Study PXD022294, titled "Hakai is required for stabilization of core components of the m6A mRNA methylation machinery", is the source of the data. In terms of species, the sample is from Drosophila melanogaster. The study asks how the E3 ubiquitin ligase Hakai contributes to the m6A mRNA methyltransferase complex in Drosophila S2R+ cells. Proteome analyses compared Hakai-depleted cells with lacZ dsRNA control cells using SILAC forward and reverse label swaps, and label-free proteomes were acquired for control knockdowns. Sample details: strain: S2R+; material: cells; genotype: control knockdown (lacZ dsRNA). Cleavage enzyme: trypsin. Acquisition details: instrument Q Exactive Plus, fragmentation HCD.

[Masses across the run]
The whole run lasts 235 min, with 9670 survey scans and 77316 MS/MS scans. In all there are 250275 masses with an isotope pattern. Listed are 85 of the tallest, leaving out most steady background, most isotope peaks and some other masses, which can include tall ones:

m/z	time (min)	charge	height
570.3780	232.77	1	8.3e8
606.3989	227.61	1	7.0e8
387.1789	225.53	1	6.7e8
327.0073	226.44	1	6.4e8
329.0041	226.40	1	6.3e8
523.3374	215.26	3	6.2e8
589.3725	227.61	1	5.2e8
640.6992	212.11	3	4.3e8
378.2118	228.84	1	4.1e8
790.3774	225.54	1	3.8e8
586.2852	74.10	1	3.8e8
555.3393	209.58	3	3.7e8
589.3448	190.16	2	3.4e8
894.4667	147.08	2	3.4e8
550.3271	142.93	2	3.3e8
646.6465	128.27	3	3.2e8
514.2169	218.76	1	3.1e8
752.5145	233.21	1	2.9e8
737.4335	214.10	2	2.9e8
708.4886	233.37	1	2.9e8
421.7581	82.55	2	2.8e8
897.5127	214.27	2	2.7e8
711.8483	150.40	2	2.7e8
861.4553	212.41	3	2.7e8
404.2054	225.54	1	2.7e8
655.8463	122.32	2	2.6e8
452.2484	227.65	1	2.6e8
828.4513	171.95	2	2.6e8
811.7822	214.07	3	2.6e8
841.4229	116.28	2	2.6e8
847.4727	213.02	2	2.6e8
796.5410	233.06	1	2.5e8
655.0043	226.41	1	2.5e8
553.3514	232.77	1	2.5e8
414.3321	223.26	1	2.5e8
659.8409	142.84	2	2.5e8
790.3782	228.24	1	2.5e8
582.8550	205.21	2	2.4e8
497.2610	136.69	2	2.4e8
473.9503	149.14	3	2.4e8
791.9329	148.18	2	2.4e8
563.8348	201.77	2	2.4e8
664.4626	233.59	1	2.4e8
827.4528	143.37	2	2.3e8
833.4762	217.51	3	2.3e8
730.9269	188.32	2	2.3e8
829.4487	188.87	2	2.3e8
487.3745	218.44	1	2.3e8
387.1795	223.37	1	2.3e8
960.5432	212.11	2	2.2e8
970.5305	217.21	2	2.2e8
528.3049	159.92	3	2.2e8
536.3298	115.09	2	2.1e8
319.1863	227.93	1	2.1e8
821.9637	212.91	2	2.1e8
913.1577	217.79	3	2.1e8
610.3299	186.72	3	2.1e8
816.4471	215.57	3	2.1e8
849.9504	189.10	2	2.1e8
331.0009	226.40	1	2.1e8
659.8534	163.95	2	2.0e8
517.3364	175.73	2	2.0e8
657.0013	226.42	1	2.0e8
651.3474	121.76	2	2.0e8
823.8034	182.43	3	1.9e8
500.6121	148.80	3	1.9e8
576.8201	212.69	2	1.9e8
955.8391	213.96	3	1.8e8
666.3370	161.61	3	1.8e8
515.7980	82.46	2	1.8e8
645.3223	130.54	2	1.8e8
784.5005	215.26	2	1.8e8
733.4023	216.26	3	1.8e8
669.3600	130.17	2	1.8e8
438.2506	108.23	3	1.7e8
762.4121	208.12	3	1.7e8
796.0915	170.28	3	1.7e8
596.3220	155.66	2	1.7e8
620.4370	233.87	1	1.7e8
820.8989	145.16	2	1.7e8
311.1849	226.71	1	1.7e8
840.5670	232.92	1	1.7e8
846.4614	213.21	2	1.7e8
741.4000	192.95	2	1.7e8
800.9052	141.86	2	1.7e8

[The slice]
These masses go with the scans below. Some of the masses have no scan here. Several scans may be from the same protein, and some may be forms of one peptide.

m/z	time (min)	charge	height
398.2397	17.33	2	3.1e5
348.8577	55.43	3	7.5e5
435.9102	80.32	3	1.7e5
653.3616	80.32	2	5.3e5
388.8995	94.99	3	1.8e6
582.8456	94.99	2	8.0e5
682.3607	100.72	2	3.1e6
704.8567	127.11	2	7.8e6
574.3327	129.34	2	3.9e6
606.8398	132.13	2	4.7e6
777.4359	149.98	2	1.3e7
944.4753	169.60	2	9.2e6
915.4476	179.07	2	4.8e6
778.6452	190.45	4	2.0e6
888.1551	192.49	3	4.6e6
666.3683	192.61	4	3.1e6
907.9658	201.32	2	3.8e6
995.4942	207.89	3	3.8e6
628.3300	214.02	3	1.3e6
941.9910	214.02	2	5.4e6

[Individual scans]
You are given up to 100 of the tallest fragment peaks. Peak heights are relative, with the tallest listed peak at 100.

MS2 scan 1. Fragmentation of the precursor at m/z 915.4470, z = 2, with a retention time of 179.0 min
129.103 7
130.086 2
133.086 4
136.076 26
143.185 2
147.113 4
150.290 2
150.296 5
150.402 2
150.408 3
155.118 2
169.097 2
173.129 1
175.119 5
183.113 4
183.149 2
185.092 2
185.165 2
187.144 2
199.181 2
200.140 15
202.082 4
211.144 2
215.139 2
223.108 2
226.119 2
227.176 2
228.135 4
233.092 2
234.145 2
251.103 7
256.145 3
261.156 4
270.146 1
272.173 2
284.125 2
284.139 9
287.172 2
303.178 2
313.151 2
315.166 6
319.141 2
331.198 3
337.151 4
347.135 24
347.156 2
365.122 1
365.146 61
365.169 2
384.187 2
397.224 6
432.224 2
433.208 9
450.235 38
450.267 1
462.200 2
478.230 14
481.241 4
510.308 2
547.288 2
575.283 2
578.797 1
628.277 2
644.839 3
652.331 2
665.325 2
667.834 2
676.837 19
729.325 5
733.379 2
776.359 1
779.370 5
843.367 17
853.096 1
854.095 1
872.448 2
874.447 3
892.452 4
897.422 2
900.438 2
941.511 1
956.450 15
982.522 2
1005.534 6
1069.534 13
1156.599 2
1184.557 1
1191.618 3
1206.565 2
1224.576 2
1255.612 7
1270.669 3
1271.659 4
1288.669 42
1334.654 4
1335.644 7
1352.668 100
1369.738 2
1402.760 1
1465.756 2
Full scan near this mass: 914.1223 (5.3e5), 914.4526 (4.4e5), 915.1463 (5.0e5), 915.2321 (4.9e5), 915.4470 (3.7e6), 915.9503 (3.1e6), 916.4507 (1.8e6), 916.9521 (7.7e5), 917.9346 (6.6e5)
Sequences that fit:
  YSNIPWLINTM[Oxidation]GYNK - 99%
Protein: Polynucleotide 5'-hydroxyl-kinase NOL9 (CG8414, A1ZA92)
Ion assignments: y1-18 = 129.103 | y1-17 = 130.086 | immonium Y = 136.076 | y1 = 147.113 | IP-28 internal = 183.149 | LI-28 internal = 199.181 | NI-28 internal = 200.140 | SN internal = 202.082 | IP internal = 211.144 | a2 = 223.108 | LI internal = 227.176 | NI internal = 228.135 | b2-18 = 233.092 | b2 = 251.103 | PW-28 internal = 256.145 | y2 = 261.156 | PW internal = 284.139 | SNI internal = 315.166 | a3 = 337.151 | b3-18 = 347.135 | b3 = 365.146 | IPW internal = 397.224 | a4 = 450.235 | b4 = 478.230 | y4 = 481.241 | IPWL internal = 510.308 | a5 = 547.288 | b5 = 575.283 | y5 = 628.277 | y11-64^2 = 644.839 | y6-64 = 665.325 | y11-18^2 = 667.834 | y11^2 = 676.837 | y6 = 729.325 | y12^2 = 733.379 | y7-64 = 779.370 | y7 = 843.367 | b7 = 874.447 | y8-64 = 892.452 | y8 = 956.450 | y9-64 = 1005.534 | y9 = 1069.534 | y10-64 = 1191.618 | y10 = 1255.612 | y11-64 = 1288.669 | y11-18 = 1334.654 | y11-17 = 1335.644 | y11 = 1352.668 | y12 = 1465.756

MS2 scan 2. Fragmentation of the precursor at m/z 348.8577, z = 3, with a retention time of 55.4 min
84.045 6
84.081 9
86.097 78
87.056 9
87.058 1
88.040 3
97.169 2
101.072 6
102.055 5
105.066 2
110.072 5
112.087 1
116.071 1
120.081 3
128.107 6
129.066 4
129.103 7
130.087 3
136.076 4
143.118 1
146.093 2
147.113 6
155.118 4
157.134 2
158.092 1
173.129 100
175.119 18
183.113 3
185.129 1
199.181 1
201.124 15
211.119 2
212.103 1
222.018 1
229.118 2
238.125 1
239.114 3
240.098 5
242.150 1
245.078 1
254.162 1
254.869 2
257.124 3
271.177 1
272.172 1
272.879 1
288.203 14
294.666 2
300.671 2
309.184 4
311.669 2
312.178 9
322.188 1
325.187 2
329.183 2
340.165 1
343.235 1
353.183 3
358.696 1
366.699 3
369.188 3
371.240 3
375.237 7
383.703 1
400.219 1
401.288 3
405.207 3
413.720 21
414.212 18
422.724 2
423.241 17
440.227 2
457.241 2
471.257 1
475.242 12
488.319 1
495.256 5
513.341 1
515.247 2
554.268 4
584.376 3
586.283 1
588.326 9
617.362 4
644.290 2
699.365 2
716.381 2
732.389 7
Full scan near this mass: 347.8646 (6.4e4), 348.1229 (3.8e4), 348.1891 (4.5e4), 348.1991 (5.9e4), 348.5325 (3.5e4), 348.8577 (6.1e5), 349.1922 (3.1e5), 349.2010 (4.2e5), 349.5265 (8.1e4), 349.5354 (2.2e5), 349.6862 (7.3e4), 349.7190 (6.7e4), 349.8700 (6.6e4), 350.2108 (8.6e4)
Sequences that fit:
  SIQQIYHR - 99%
Protein: Polynucleotide 5'-hydroxyl-kinase NOL9 (CG8414, A1ZA92)
Ion assignments: immonium Q-17 = 84.045 | immonium L/I = 86.097 | immonium Q = 101.072 | immonium H = 110.072 | immonium R-17 = 112.087 | immonium Y = 136.076 | y1-17 = 158.092 | a2 = 173.129 | y1 = 175.119 | b2-18 = 183.113 | b2 = 201.124 | y3^2 = 238.125 | IQ internal = 242.150 | QQ internal = 257.124 | y4^2 = 294.666 | y2 = 312.178 | b3 = 329.183 | y5^2 = 358.696 | y6-17^2 = 414.212 | y6^2 = 422.724 | b4 = 457.241 | y3 = 475.242 | y4 = 588.326 | y5-17 = 699.365 | y5 = 716.381

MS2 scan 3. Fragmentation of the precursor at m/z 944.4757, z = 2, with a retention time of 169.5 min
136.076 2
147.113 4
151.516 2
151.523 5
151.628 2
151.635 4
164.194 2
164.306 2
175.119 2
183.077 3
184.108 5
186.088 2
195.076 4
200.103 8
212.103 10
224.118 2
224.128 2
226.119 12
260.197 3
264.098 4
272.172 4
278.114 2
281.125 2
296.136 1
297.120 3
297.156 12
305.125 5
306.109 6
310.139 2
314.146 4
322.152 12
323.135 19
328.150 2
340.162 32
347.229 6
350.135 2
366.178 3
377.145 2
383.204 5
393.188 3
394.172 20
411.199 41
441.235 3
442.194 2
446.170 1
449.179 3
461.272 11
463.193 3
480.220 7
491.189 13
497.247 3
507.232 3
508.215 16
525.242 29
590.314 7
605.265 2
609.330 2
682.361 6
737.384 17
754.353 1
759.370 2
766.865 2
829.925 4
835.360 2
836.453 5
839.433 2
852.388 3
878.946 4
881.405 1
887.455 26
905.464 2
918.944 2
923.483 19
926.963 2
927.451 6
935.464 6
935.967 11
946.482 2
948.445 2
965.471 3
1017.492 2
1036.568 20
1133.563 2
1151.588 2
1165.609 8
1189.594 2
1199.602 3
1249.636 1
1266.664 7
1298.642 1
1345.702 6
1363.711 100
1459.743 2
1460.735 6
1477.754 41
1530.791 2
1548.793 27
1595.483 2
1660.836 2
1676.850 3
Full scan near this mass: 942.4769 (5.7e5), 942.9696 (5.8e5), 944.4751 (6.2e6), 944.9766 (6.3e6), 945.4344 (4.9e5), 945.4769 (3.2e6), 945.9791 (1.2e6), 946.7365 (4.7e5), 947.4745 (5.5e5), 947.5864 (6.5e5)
Sequences that fit:
  NPQANPTELSVFENSLK - 99%
Protein: Polynucleotide 5'-hydroxyl-kinase NOL9 (CG8414, A1ZA92)
Ion assignments: y1 = 147.113 | a2 = 184.108 | AN internal = 186.088 | b2-17 = 195.076 | QA internal = 200.103 | b2 = 212.103 | PQ internal = 226.119 | y2 = 260.197 | PQA internal = 297.156 | PTE-18 internal = 310.139 | QAN internal = 314.146 | b3-18 = 322.152 | b3-17 = 323.135 | PTE internal = 328.150 | b3 = 340.162 | y3 = 347.229 | a4 = 383.204 | b4-18 = 393.188 | b4-17 = 394.172 | b4 = 411.199 | PTEL internal = 441.235 | NPTE internal = 442.194 | y4 = 461.272 | a5 = 497.247 | b5-18 = 507.232 | b5-17 = 508.215 | b5 = 525.242 | y5 = 590.314 | b6-17 = 605.265 | y12^2 = 682.361 | y6 = 737.384 | y15-18^2 = 829.925 | b8-17 = 835.360 | y7 = 836.453 | b8 = 852.388 | y16-17^2 = 878.946 | y16^2 = 887.455 | y8 = 923.483 | precursor-18^2 = 935.464 | precursor-17^2 = 935.967 | b9-17 = 948.445 | b9 = 965.471 | y9 = 1036.568 | b11-18 = 1133.563 | y10 = 1165.609 | y11-17 = 1249.636 | y11 = 1266.664 | b12 = 1298.642 | y12-18 = 1345.702 | y12 = 1363.711 | y13-18 = 1459.743 | y13-17 = 1460.735 | y13 = 1477.754 | y14-18 = 1530.791 | y14 = 1548.793 | y15 = 1676.850

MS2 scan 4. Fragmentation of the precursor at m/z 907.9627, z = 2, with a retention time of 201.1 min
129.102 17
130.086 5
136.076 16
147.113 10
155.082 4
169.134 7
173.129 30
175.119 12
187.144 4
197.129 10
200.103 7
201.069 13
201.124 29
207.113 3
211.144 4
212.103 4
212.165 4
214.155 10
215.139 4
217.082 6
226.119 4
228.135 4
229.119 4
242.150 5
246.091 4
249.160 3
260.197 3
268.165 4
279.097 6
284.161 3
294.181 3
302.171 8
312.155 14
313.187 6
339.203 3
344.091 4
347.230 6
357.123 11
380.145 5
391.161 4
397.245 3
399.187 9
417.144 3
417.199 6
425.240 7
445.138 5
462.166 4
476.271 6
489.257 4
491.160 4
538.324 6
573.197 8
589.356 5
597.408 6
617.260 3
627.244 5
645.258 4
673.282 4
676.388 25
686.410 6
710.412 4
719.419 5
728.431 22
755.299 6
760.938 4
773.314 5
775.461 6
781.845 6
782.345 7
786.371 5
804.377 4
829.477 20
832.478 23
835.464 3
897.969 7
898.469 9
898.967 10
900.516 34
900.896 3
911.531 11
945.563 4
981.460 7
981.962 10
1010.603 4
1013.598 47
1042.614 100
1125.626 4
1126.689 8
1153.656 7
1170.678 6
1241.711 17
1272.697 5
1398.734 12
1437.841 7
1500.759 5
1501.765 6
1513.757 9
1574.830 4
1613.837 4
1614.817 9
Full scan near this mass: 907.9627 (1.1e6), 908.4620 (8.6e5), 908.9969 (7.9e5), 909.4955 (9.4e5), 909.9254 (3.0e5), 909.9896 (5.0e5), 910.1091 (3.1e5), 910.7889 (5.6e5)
Sequences that fit:
  SLTDC[Nethylmaleimide]QPLGVSLESLK - 99%
Protein: Polynucleotide 5'-hydroxyl-kinase NOL9 (CG8414, A1ZA92)
Ion assignments: y1-18 = 129.102 | y1-17 = 130.086 | y1 = 147.113 | a2 = 173.129 | b2 = 201.124 | y2 = 260.197 | PLG internal = 268.165 | b3-18 = 284.161 | b3 = 302.171 | QPL internal = 339.203 | y3 = 347.230 | b4-18 = 399.187 | b4 = 417.199 | TDC[Nethylmaleimide] internal = 445.138 | y4 = 476.271 | TDC[Nethylmaleimide]Q internal = 573.197 | y5 = 589.356 | a5 = 617.260 | b5-18 = 627.244 | b5 = 645.258 | y6 = 676.388 | b6-18 = 755.299 | b6 = 773.314 | y7 = 775.461 | y8 = 832.478 | precursor-18^2 = 898.967 | y9 = 945.563 | y10 = 1042.614 | y11-17 = 1153.656 | y11 = 1170.678 | y12 = 1398.734 | y13 = 1513.757 | y14 = 1614.817
Probable co-eluting peptide: QAIC[Nethylmaleimide]FDVGQEPLLVR, 2+, precursor 906.97. Ions: y1 = 175.119 | b2 = 200.103 | b3 = 313.187 | y5 = 597.408 | y8 = 911.531 | y9 = 1010.603 | y10 = 1125.626 | y11 = 1272.697 | y12 = 1500.759 | y13 = 1613.837

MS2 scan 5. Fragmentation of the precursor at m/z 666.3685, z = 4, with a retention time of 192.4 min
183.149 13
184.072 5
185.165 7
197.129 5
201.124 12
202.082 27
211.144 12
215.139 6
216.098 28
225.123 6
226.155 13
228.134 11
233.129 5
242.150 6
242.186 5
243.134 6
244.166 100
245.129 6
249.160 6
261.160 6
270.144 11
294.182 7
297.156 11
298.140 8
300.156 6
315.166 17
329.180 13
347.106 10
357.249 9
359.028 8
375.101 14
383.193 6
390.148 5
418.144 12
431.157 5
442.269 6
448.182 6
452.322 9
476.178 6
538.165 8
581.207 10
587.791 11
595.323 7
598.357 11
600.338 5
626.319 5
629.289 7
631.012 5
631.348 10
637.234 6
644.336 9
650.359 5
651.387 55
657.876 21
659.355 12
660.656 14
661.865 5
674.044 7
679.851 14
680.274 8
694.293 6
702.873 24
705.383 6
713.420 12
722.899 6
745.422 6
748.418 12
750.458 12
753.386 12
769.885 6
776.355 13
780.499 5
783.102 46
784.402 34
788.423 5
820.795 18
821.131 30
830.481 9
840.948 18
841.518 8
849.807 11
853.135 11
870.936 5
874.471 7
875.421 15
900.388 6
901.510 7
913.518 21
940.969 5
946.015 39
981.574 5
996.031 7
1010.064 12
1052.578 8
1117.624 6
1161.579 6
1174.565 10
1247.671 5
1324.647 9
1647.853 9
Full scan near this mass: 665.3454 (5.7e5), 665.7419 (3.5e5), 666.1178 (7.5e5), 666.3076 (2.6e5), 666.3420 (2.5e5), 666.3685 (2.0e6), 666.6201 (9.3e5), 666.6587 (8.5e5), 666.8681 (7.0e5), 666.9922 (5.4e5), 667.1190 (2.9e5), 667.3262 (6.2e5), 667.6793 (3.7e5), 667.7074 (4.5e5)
Sequences that fit:
  NSLSQIKPIIYSAEEFKINEIPK isolated at M+1 - 99%
Protein: Polynucleotide 5'-hydroxyl-kinase NOL9 (CG8414, A1ZA92)
Ion assignments: b2-18 = 184.072 | b2 = 202.082 | y2-18 = 226.155 | y2 = 244.166 | b3-18 = 297.156 | b3-17 = 298.140 | b3 = 315.166 | LSQ internal = 329.180 | y3 = 357.249 | LSQI internal = 442.269 | IKPI internal = 452.322 | y5 = 600.338 | b6-17 = 626.319 | y16^3 = 631.012 | y16^3 iso1 = 631.348 | y11^2 = 659.355 | precursor-17^4 = 661.865 | y12^2 = 702.873 | y6 = 713.420 | y20^3 = 783.102 | y13^2 = 784.402 | y21^3 = 820.795 | y21^3 iso1 = 821.131 | y14^2 = 840.948 | y7 = 841.518 | y22^3 = 849.807 | y16^2 = 946.015 | b9 = 981.574 | y17^2 = 1010.064 | y9 = 1117.624

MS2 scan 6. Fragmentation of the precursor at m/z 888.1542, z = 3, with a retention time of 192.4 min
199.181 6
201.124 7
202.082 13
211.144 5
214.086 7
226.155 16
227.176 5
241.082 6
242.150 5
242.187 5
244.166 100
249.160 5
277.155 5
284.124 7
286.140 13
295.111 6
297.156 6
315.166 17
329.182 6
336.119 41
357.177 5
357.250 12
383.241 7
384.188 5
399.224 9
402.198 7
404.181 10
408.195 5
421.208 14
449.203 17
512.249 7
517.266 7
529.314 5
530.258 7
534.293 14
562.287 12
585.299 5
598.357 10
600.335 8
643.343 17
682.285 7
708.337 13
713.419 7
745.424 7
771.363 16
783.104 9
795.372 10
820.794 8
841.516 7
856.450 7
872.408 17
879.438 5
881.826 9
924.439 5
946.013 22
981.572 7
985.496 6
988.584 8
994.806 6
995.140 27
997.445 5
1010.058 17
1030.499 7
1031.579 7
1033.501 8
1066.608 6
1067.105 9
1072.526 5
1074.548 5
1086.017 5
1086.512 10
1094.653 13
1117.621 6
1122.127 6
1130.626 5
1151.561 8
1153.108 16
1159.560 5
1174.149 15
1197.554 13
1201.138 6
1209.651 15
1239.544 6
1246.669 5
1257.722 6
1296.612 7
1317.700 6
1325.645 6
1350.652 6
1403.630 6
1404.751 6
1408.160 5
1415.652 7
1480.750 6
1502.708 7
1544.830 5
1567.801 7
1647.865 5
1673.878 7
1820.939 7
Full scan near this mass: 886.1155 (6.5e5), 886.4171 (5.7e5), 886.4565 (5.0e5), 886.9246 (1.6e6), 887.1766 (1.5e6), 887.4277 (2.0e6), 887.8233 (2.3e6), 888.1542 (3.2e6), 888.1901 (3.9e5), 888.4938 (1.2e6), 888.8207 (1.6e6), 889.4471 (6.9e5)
Sequences that fit:
  NSLSQIKPIIYSAEEFKINEIPK isolated at M+1 - 99%
Protein: Polynucleotide 5'-hydroxyl-kinase NOL9 (CG8414, A1ZA92)
Ion assignments: II-28 internal = 199.181 | SL internal = 201.124 | b2 = 202.082 | PI internal = 211.144 | y2-18 = 226.155 | II internal = 227.176 | QI internal = 242.150 | IK internal = 242.187 | y2 = 244.166 | IY-28 internal = 249.160 | IY internal = 277.155 | b3-18 = 297.156 | b3 = 315.166 | LSQ internal = 329.182 | INE internal = 357.177 | y3 = 357.250 | b4-18 = 384.188 | b4 = 402.198 | b5-18 = 512.249 | b5 = 530.258 | y5 = 600.335 | b6 = 643.343 | y6 = 713.419 | y20^3 = 783.104 | y21^3 = 820.794 | y7 = 841.516 | precursor-18^3 = 881.826 | y16^2 = 946.013 | b9 = 981.572 | y8 = 988.584 | y17^2 = 1010.058 | y18^2 = 1066.608 | y18^2 iso1 = 1067.105 | b10 = 1094.653 | y9 = 1117.621 | y19-17^2 = 1122.127 | y19^2 = 1130.626 | b20^2 = 1153.108 | y20^2 = 1174.149 | b21-17^2 = 1201.138 | b21^2 = 1209.651 | y10 = 1246.669 | b11 = 1257.722 | y11 = 1317.700 | b14 = 1544.830 | y13 = 1567.801 | b15 = 1673.878 | b16 = 1820.939

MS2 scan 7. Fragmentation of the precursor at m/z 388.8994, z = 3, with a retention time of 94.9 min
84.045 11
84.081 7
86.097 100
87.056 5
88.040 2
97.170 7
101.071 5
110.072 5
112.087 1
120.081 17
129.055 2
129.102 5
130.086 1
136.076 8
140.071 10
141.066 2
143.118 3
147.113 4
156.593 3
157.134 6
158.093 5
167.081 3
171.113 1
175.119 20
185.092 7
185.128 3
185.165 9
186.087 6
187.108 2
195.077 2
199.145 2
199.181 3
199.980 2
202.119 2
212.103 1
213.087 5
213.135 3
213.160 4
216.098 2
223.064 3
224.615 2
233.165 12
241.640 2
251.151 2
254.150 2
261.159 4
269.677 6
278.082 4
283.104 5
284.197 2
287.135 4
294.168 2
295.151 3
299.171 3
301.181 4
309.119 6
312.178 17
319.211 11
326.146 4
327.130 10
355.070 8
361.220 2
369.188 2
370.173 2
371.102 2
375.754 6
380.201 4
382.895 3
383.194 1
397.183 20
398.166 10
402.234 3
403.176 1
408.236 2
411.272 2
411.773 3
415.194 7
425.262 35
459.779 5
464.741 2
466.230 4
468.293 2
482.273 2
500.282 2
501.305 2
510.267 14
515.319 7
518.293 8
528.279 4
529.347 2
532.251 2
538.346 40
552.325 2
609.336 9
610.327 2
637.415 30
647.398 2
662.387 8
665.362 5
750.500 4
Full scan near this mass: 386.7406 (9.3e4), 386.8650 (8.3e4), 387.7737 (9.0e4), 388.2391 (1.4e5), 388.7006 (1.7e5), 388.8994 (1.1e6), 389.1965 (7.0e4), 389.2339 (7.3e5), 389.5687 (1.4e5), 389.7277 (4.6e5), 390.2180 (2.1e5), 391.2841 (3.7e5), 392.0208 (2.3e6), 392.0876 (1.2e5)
Sequences that fit:
  QTNAIVLLHR - 99%
Protein: Polynucleotide 5'-hydroxyl-kinase NOL9 (CG8414, A1ZA92)
Ion assignments: immonium Q-17 = 84.045 | immonium L/I = 86.097 | immonium N = 87.056 | a1 = 101.071 | immonium H = 110.072 | immonium R-17 = 112.087 | y2^2 = 156.593 | AI-28 internal = 157.134 | y1-17 = 158.093 | y1 = 175.119 | AI internal = 185.128 | IV-28 internal = 185.165 | NA internal = 186.087 | a2 = 202.119 | b2-18 = 212.103 | b2-17 = 213.087 | y3^2 = 213.135 | IV internal = 213.160 | TN internal = 216.098 | LH internal = 251.151 | y4^2 = 269.677 | AIV internal = 284.197 | TNA internal = 287.135 | y2-18 = 294.168 | y2-17 = 295.151 | NAI internal = 299.171 | y2 = 312.178 | y5^2 = 319.211 | b3-18 = 326.146 | b3-17 = 327.130 | y6^2 = 375.754 | precursor-18^3 = 382.895 | b4-18 = 397.183 | b4-17 = 398.166 | y3-17 = 408.236 | y7^2 = 411.272 | b4 = 415.194 | y3 = 425.262 | y8-17^2 = 459.779 | y8^2 = 468.293 | a5 = 500.282 | b5-18 = 510.267 | b5 = 528.279 | y4 = 538.346 | b6-18 = 609.336 | y5 = 637.415 | y6 = 750.500

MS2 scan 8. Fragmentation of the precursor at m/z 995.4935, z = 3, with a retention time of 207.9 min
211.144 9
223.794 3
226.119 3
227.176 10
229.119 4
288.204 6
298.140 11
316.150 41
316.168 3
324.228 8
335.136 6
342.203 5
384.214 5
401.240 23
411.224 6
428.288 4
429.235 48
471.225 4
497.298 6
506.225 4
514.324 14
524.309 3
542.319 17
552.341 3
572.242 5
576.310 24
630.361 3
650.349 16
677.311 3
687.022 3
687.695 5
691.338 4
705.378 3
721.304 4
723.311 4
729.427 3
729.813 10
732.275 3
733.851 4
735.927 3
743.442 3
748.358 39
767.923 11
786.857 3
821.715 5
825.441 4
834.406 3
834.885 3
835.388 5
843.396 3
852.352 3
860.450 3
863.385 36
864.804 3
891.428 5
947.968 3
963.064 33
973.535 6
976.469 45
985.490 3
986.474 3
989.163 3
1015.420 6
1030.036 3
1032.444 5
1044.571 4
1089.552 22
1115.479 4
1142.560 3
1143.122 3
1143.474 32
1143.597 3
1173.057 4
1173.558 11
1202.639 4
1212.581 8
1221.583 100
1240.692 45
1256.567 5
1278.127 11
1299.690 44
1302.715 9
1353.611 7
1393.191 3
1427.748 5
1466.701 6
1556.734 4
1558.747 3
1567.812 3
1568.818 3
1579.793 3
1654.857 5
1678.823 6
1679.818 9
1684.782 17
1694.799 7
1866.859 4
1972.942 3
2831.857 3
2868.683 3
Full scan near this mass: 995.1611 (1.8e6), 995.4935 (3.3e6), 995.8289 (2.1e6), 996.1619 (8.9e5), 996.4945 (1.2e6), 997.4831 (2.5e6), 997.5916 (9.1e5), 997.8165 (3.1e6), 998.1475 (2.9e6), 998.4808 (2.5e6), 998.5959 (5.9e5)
Sequences that fit:
  LSDILPPFEHDEYQPLLLDGDGSGTVR isolated at M+1 - 99%
Protein: Polynucleotide 5'-hydroxyl-kinase NOL9 (CG8414, A1ZA92)
Ion assignments: LP internal = 211.144 | QP internal = 226.119 | IL internal = 227.176 | DI internal = 229.119 | b3-18 = 298.140 | b3 = 316.150 | ILP internal = 324.228 | DIL internal = 342.203 | a4 = 401.240 | b4-18 = 411.224 | b4 = 429.235 | PPFE internal = 471.225 | a5 = 514.324 | b5-18 = 524.309 | b5 = 542.319 | PLLLD internal = 552.341 | y6 = 576.310 | y13^2 = 650.349 | y7 = 691.338 | y14-18^2 = 705.378 | PPFEHD internal = 723.311 | y8 = 748.358 | y9 = 863.385 | b15^2 = 891.428 | b16^2 = 947.968 | y10 = 976.469 | y18^2 = 986.474 | precursor-18^3 = 989.163 | y11 = 1089.552 | y21^2 = 1173.057 | y21^2 iso1 = 1173.558 | y12 = 1202.639 | y22-18^2 = 1212.581 | y22^2 = 1221.583 | y23^2 = 1278.127 | y13 = 1299.690 | y14 = 1427.748 | b13 = 1556.734 | b14 = 1684.782

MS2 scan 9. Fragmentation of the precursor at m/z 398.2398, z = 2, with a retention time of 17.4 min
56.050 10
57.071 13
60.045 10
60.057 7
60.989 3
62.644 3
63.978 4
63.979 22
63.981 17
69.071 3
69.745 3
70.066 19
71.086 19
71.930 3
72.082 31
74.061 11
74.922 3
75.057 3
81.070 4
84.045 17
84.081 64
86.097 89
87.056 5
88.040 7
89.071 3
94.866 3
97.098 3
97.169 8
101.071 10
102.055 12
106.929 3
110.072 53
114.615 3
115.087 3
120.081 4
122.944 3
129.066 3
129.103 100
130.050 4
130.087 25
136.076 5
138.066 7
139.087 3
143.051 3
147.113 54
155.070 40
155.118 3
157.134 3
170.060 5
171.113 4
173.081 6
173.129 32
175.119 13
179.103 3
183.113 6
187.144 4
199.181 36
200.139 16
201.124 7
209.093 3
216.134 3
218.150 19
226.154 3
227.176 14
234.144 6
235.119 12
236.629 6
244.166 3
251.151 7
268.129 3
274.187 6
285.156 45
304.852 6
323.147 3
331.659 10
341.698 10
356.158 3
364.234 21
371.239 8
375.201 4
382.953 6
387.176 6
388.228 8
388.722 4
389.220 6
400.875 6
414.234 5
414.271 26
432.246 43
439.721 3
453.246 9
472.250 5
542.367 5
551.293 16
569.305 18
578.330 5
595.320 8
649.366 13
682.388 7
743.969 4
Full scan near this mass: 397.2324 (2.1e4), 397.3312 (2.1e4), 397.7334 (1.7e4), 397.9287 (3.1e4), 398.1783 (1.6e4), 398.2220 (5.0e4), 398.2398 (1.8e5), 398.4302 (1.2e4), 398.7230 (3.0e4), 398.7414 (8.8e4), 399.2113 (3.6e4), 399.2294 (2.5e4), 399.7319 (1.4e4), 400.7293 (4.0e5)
Sequences that fit:
  ILHPTSK - 95%
Protein: Polynucleotide 5'-hydroxyl-kinase NOL9 (CG8414, A1ZA92)
Ion assignments: immonium S = 60.045 | immonium P = 70.066 | immonium T = 74.061 | immonium K-17 = 84.081 | immonium L/I = 86.097 | immonium H = 110.072 | y1-18 = 129.103 | y1-17 = 130.087 | y1 = 147.113 | a2 = 199.181 | y2-18 = 216.134 | b2 = 227.176 | y2 = 234.144 | y5^2 = 285.156 | y6^2 = 341.698 | b3 = 364.234 | y4-18 = 414.234 | y4 = 432.246 | y5-18 = 551.293 | y5 = 569.305 | b6 = 649.366 | y6 = 682.388

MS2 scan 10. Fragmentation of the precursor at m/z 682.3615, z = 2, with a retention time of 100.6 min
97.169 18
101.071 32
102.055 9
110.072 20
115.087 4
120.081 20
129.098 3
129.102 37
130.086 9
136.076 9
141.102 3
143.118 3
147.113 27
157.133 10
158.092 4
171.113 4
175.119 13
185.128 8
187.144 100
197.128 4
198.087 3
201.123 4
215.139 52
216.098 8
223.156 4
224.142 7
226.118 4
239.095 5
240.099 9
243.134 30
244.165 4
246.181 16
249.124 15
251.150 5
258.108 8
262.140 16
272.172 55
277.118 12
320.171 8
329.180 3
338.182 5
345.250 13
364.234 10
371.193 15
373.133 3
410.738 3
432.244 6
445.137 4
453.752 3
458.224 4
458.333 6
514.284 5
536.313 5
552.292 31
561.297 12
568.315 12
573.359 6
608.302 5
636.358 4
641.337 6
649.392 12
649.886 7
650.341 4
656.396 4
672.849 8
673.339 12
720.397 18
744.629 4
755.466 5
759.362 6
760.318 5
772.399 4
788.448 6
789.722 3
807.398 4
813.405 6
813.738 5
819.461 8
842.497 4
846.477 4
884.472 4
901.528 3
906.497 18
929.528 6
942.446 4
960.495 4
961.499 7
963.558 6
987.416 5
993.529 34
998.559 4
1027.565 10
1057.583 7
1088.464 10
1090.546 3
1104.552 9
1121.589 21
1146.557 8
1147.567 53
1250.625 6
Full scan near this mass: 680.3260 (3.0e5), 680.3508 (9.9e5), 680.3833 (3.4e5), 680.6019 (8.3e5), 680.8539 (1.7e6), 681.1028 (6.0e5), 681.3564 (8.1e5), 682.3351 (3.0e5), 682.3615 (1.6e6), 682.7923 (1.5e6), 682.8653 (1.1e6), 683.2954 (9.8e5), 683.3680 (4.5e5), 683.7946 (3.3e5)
Sequences that fit:
  IEQSSVM[Oxidation]DIVVK - 99%
Protein: Polynucleotide 5'-hydroxyl-kinase NOL9 (CG8414, A1ZA92)
Ion assignments: immonium Q = 101.071 | immonium E = 102.055 | y1-18 = 129.102 | y1-17 = 130.086 | y1 = 147.113 | a2 = 215.139 | b2 = 243.134 | y2 = 246.181 | y3 = 345.250 | b3 = 371.193 | y8^2 = 453.752 | b4 = 458.224 | y4 = 458.333 | y10-18^2 = 552.292 | y10^2 = 561.297 | y5 = 573.359 | y6-64 = 656.396 | y6 = 720.397 | y7-64 = 755.466 | y7 = 819.461 | y8-64 = 842.497 | y8 = 906.497 | y9-64 = 929.528 | y9 = 993.529 | y10-64 = 1057.583 | y10-17 = 1104.552 | y10 = 1121.589 | y11 = 1250.625

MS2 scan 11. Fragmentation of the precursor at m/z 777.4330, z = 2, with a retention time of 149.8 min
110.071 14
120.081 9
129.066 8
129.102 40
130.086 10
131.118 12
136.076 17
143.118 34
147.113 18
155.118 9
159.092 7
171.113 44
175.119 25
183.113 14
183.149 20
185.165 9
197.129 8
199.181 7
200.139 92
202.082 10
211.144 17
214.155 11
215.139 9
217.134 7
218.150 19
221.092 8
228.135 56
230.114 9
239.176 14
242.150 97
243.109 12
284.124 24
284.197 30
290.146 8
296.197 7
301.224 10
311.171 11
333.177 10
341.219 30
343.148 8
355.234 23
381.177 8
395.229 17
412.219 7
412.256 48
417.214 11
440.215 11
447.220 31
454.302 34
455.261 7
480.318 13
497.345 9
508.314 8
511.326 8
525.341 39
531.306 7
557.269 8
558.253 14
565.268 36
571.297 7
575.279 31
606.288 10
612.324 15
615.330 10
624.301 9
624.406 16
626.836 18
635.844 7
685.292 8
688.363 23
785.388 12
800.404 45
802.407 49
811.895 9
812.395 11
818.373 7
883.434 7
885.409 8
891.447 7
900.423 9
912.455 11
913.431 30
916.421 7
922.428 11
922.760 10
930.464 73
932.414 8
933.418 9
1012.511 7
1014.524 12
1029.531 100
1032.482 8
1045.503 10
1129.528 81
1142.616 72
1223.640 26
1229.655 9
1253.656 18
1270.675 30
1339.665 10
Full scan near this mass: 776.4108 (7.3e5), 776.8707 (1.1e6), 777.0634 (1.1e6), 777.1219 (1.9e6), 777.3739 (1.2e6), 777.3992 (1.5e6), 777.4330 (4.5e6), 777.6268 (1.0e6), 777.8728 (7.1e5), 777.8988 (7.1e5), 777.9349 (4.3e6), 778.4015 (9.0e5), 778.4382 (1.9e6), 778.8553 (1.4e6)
Sequences that fit:
  AVIQLVQNIQNDAK - 99%
Protein: Polynucleotide 5'-hydroxyl-kinase NOL9 (CG8414, A1ZA92)
Ion assignments: y1-18 = 129.102 | y1-17 = 130.086 | a2 = 143.118 | y1 = 147.113 | b2 = 171.113 | y2-18 = 200.139 | IQ-28 internal = 214.155 | y2 = 218.150 | VQ internal = 228.135 | IQ internal = 242.150 | QN internal = 243.109 | b3 = 284.197 | y3 = 333.177 | VIQ internal = 341.219 | IQL internal = 355.234 | b4-17 = 395.229 | b4 = 412.256 | y4 = 447.220 | VIQL internal = 454.302 | LVQN internal = 455.261 | a5 = 497.345 | b5-17 = 508.314 | b5 = 525.341 | y5-18 = 557.269 | y5-17 = 558.253 | y5 = 575.279 | b6 = 624.406 | y11-18^2 = 626.836 | y11^2 = 635.844 | y6 = 688.363 | y7 = 802.407 | y8-18 = 912.455 | y8-17 = 913.431 | y8 = 930.464 | y9-17 = 1012.511 | y9 = 1029.531 | y10 = 1142.616 | y11-17 = 1253.656 | y11 = 1270.675

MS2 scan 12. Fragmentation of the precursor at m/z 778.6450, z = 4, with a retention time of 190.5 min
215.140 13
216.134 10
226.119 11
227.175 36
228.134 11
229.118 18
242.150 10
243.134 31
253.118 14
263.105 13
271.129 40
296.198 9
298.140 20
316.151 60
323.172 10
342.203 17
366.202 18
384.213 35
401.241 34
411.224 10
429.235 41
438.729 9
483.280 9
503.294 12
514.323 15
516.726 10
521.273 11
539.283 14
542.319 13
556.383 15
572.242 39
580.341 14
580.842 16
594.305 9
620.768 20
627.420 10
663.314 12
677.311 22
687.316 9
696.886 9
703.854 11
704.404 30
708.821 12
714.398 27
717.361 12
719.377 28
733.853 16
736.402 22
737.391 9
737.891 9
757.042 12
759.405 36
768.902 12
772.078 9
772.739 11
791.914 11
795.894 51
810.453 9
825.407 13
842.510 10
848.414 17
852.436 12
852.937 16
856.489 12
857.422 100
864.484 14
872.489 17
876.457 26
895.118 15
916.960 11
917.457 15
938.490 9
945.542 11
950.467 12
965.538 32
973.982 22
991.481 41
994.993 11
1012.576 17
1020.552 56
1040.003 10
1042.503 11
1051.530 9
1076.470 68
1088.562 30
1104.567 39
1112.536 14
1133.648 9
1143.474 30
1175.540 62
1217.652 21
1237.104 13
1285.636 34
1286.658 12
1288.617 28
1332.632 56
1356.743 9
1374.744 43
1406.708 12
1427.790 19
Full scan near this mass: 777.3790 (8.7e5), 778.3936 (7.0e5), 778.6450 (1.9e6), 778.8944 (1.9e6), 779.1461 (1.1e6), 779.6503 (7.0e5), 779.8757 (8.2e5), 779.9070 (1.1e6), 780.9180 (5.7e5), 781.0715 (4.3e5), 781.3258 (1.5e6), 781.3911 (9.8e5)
Sequences that fit:
  LSDILPPFEHDEYQPLLLDGDGSGTVRK - 90%
Protein: Polynucleotide 5'-hydroxyl-kinase NOL9 (CG8414, A1ZA92)
Ion assignments: b3-18 = 298.140 | b3 = 316.151 | DIL internal = 342.203 | a4 = 401.241 | b4-18 = 411.224 | b4 = 429.235 | y9^2 = 438.729 | a5 = 514.323 | b5 = 542.319 | y7 = 704.404 | y14^2 = 714.398 | y23^3 = 857.422 | y9 = 876.457 | y24^3 = 895.118 | y10 = 991.481 | y11 = 1104.567 | y12 = 1217.652 | y22^2 = 1237.104 | y23^2 = 1285.636 | y14 = 1427.790

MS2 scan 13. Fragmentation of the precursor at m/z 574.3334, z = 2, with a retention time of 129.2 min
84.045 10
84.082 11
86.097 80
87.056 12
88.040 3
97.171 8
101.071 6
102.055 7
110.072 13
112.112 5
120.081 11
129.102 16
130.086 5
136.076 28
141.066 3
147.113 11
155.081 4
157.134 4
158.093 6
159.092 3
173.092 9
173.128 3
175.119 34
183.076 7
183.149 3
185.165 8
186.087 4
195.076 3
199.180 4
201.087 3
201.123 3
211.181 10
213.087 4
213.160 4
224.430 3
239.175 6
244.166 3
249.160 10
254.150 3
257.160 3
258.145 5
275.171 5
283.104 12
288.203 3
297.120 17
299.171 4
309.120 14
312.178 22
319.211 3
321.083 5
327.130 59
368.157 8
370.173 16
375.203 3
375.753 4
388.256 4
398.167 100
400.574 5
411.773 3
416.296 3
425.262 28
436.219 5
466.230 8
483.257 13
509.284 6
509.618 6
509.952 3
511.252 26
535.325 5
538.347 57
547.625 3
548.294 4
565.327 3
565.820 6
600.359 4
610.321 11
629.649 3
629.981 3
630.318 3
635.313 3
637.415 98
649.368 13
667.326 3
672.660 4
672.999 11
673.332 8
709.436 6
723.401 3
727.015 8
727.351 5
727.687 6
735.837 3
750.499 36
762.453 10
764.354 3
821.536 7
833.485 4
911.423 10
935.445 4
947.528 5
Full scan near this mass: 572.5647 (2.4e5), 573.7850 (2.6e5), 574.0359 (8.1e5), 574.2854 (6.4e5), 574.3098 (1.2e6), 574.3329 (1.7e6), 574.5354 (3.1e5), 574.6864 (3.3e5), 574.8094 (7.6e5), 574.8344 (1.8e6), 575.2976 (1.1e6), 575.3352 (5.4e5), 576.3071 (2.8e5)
Compared with scan 7, this peptide measures about 17.02 Da lighter. The peaks in common include scan 7's y1, y2, y3, y4, y5, y5^2, y6 and y6^2. Shifted by that mass: scan 7's b4 to 398.167, b5 to 511.252.
Sequences that fit:
  [Gln->pyro-Glu]-QTNAIVLLHR - 99%
Protein: Polynucleotide 5'-hydroxyl-kinase NOL9 (CG8414, A1ZA92)
Ion assignments: a1 = 84.045 | immonium L/I = 86.097 | immonium N = 87.056 | immonium Q = 101.071 | immonium H = 110.072 | y1-17 = 158.093 | y1 = 175.119 | IV-28 internal = 185.165 | NA internal = 186.087 | b2-18 = 195.076 | b2 = 213.087 | IV internal = 213.160 | NAI internal = 299.171 | b3-18 = 309.120 | y2 = 312.178 | y5^2 = 319.211 | b3 = 327.130 | a4 = 370.173 | y6^2 = 375.753 | b4 = 398.167 | y3 = 425.262 | a5 = 483.257 | b5 = 511.252 | y4 = 538.347 | precursor-18^2 = 565.327 | precursor-17^2 = 565.820 | b6 = 610.321 | y5 = 637.415 | b7 = 723.401 | y6 = 750.499 | y7 = 821.536
Probable co-eluting peptide: EANALNFLQK, 2+, precursor 574.31. Ions: y1 = 147.113 | b2 = 201.087 | y2 = 275.171 | y3 = 388.256 | y4 = 535.325 | y5 = 649.368 | y6 = 762.453 | y7 = 833.485 | y8 = 947.528

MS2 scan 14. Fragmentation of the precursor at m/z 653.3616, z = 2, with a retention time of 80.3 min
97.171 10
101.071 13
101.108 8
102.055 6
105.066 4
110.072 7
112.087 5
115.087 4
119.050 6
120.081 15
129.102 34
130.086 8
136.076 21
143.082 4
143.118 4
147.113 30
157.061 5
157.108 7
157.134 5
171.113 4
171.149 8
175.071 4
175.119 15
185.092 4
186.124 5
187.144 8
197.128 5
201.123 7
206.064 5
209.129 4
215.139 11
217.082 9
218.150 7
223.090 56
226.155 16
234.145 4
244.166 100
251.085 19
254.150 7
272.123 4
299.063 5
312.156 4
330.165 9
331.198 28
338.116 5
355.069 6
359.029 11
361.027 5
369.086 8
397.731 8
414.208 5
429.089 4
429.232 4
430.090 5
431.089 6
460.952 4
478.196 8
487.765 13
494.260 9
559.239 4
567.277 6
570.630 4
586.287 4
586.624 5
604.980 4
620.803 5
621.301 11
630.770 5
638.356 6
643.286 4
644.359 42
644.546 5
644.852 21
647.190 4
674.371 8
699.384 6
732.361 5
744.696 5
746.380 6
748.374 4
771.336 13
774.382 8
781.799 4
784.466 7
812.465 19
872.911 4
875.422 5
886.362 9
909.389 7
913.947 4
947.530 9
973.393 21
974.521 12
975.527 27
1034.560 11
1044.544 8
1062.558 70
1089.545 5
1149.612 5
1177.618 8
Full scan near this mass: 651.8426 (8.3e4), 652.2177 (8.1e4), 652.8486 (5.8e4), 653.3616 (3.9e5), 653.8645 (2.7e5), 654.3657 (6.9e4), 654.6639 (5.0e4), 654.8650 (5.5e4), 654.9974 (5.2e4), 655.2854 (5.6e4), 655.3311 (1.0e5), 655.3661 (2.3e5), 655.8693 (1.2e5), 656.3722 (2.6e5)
Sequences that fit:
  RQEAITIYSPK - 99%
Protein: Polynucleotide 5'-hydroxyl-kinase NOL9 (CG8414, A1ZA92)
Ion assignments: immonium Q = 101.071 | immonium K = 101.108 | immonium E = 102.055 | immonium R-17 = 112.087 | y1-18 = 129.102 | y1-17 = 130.086 | immonium Y = 136.076 | y1 = 147.113 | y2-18 = 226.155 | y2 = 244.166 | y3 = 331.198 | b7-18^2 = 397.731 | b3 = 414.208 | y4 = 494.260 | precursor-18^2 = 644.359 | precursor-17^2 = 644.852 | b6 = 699.384 | a7 = 784.466 | b7 = 812.465 | a8 = 947.530 | b8 = 975.527 | a9 = 1034.560 | b9-18 = 1044.544 | b9 = 1062.558 | y10 = 1149.612

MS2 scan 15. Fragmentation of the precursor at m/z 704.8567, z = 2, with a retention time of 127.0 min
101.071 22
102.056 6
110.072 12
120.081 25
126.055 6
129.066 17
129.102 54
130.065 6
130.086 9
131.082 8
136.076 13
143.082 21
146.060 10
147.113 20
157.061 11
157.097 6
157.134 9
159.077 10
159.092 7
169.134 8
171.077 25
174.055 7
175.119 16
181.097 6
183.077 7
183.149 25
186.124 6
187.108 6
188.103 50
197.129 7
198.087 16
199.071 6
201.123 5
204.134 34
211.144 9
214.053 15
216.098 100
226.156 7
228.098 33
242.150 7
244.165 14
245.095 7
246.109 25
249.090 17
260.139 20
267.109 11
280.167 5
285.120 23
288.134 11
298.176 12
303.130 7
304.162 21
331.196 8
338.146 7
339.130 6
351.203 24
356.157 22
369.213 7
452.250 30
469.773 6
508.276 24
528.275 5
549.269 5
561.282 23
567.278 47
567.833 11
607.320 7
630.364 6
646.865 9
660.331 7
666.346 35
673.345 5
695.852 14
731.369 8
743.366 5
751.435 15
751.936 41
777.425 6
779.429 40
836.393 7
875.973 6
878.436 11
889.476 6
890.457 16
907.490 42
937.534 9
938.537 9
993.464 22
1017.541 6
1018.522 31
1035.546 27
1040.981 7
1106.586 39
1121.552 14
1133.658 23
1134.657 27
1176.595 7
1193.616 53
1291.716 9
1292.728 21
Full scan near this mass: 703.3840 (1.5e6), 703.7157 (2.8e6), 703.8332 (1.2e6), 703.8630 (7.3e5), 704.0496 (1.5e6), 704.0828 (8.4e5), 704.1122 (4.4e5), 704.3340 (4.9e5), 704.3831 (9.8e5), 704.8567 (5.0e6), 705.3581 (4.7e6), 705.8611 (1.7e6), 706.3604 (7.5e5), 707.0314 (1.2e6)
Sequences that fit:
  NTSAQQLVDTFGK - 99%
Protein: Polynucleotide 5'-hydroxyl-kinase NOL9 (CG8414, A1ZA92)
Ion assignments: immonium Q = 101.071 | immonium F = 120.081 | y1-18 = 129.102 | y1-17 = 130.086 | SA-28 internal = 131.082 | y1 = 147.113 | SA internal = 159.077 | y2-18 = 186.124 | y2-17 = 187.108 | a2 = 188.103 | b2-18 = 198.087 | b2-17 = 199.071 | y2 = 204.134 | b2 = 216.098 | QL internal = 242.150 | b3-18 = 285.120 | b3 = 303.130 | y3 = 351.203 | b4-18 = 356.157 | y4 = 452.250 | y5-18 = 549.269 | y5 = 567.278 | y6 = 666.346 | precursor-18^2 = 695.852 | b7 = 743.366 | y7 = 779.429 | y8-18 = 889.476 | y8-17 = 890.457 | y8 = 907.490 | y9-18 = 1017.541 | y9-17 = 1018.522 | y9 = 1035.546 | y10 = 1106.586 | y11-17 = 1176.595 | y11 = 1193.616

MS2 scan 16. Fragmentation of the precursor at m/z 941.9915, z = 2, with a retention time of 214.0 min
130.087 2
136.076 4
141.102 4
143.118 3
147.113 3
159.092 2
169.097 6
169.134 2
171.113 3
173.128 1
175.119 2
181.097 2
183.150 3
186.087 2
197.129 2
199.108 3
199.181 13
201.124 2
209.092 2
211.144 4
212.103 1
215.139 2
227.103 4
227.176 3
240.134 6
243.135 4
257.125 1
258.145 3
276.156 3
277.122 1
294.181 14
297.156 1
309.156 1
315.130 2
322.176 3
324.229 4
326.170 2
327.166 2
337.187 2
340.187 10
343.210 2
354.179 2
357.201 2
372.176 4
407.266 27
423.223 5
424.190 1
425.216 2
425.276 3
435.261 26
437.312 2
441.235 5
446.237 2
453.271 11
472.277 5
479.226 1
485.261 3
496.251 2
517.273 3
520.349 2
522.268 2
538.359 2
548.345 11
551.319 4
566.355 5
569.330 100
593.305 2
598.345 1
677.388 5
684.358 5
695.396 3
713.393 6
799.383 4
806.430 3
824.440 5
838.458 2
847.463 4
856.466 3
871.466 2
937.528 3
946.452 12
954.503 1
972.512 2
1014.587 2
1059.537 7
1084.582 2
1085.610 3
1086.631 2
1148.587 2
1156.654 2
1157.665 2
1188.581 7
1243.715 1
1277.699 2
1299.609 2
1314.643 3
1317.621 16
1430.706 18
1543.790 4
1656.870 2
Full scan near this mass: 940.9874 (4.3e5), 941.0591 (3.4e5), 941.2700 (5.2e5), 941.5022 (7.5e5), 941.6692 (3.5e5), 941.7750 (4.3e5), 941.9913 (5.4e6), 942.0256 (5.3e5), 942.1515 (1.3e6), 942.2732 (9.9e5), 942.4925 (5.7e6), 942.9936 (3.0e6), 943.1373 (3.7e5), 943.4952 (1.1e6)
Sequences that fit:
  EPLIIEEIFDDPPVEK - 99%
Protein: Polynucleotide 5'-hydroxyl-kinase NOL9 (CG8414, A1ZA92)
Ion assignments: y1-17 = 130.087 | y1 = 147.113 | PV-28 internal = 169.134 | PL-28 internal = 183.150 | PV internal = 197.129 | a2 = 199.108 | LI-28 internal = 199.181 | b2-18 = 209.092 | PL internal = 211.144 | IE-28 internal = 215.139 | b2 = 227.103 | LI internal = 227.176 | IE internal = 243.135 | y2-18 = 258.145 | y2 = 276.156 | PPV internal = 294.181 | b3-18 = 322.176 | PLI internal = 324.229 | PVE internal = 326.170 | b3 = 340.187 | IEE internal = 372.176 | PPVE internal = 423.223 | a4 = 425.276 | b4-18 = 435.261 | PLII internal = 437.312 | b4 = 453.271 | y4 = 472.277 | IIEE internal = 485.261 | a5 = 538.359 | b5-18 = 548.345 | y5-18 = 551.319 | b5 = 566.355 | y5 = 569.330 | b6-18 = 677.388 | y6 = 684.358 | b6 = 695.396 | y7 = 799.383 | b7-18 = 806.430 | b7 = 824.440 | b8 = 937.528 | y8 = 946.452 | y9 = 1059.537 | y10 = 1188.581 | y11-18 = 1299.609 | b11 = 1314.643 | y11 = 1317.621 | y12 = 1430.706 | y13 = 1543.790 | y14 = 1656.870

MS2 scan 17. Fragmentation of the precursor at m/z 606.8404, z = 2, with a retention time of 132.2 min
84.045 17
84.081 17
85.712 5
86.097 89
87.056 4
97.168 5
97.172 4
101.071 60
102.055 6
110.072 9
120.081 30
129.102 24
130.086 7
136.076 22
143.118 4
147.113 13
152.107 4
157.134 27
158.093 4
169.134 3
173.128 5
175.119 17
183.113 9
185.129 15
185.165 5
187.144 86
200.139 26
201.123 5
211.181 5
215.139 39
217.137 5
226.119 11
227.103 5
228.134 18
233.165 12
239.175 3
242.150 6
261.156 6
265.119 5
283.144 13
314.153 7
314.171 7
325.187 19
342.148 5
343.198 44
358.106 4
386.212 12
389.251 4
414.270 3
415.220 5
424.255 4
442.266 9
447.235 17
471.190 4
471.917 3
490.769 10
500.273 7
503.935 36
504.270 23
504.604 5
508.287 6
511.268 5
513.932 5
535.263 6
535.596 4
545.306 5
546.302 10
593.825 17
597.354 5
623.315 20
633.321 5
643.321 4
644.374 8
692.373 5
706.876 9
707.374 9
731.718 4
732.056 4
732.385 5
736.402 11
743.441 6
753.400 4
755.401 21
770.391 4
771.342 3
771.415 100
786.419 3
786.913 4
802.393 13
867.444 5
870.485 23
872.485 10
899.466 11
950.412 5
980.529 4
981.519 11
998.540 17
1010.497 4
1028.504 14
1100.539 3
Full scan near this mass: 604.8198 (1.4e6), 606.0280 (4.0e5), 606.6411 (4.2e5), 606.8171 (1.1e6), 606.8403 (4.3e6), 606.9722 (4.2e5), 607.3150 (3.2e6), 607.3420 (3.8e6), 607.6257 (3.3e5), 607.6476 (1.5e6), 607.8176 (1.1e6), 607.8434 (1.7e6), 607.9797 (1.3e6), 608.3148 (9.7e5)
Sequences that fit:
  TLQVPQVWNK - 99%
Protein: Polynucleotide 5'-hydroxyl-kinase NOL9 (CG8414, A1ZA92)
Ion assignments: immonium Q-17 = 84.045 | immonium K-17 = 84.081 | immonium L/I = 86.097 | immonium N = 87.056 | immonium Q = 101.071 | y1-18 = 129.102 | y1-17 = 130.086 | y1 = 147.113 | a2 = 187.144 | b2 = 215.139 | y2 = 261.156 | b3-18 = 325.187 | b3 = 343.198 | y6^2 = 386.212 | a4 = 414.270 | b4-18 = 424.255 | b4 = 442.266 | y3 = 447.235 | PQVW internal = 511.268 | y4 = 546.302 | y6 = 771.415 | y7 = 870.485 | y8-17 = 981.519 | y8 = 998.540

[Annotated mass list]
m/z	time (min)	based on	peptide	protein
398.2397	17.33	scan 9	ILHPTSK	CG8414
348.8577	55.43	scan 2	SIQQIYHR	CG8414
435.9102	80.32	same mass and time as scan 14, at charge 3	RQEAITIYSPK	CG8414
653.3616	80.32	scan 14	RQEAITIYSPK	CG8414
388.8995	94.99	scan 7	QTNAIVLLHR	CG8414
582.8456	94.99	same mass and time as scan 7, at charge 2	QTNAIVLLHR	CG8414
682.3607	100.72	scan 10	IEQSSVM[Oxidation]DIVVK	CG8414
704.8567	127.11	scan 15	NTSAQQLVDTFGK	CG8414
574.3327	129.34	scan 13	[Gln->pyro-Glu]-QTNAIVLLHR	CG8414
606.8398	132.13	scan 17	TLQVPQVWNK	CG8414
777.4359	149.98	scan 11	AVIQLVQNIQNDAK	CG8414
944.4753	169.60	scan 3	NPQANPTELSVFENSLK	CG8414
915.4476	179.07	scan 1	YSNIPWLINTM[Oxidation]GYNK	CG8414
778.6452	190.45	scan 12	LSDILPPFEHDEYQPLLLDGDGSGTVRK	CG8414
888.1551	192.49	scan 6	NSLSQIKPIIYSAEEFKINEIPK isolated at M+1	CG8414
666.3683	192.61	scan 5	NSLSQIKPIIYSAEEFKINEIPK isolated at M+1	CG8414
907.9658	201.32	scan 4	SLTDC[Nethylmaleimide]QPLGVSLESLK	CG8414
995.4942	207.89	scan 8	LSDILPPFEHDEYQPLLLDGDGSGTVR isolated at M+1	CG8414
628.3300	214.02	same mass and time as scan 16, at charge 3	EPLIIEEIFDDPPVEK	CG8414
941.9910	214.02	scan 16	EPLIIEEIFDDPPVEK	CG8414

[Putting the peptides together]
- Scans 1, 2, 3, 4, 5, 6, 7, 8, 9, 10, 11, 12, 13, 14, 15, 16 and 17: 15 peptides of Polynucleotide 5'-hydroxyl-kinase NOL9 (CG8414, A1ZA92). These scans cover residues 243-270, 375-390, 395-406, 453-469, 505-515, 559-581, 617-626, 722-750, 788-810, 854-876 and 975-982 of its 995 residues.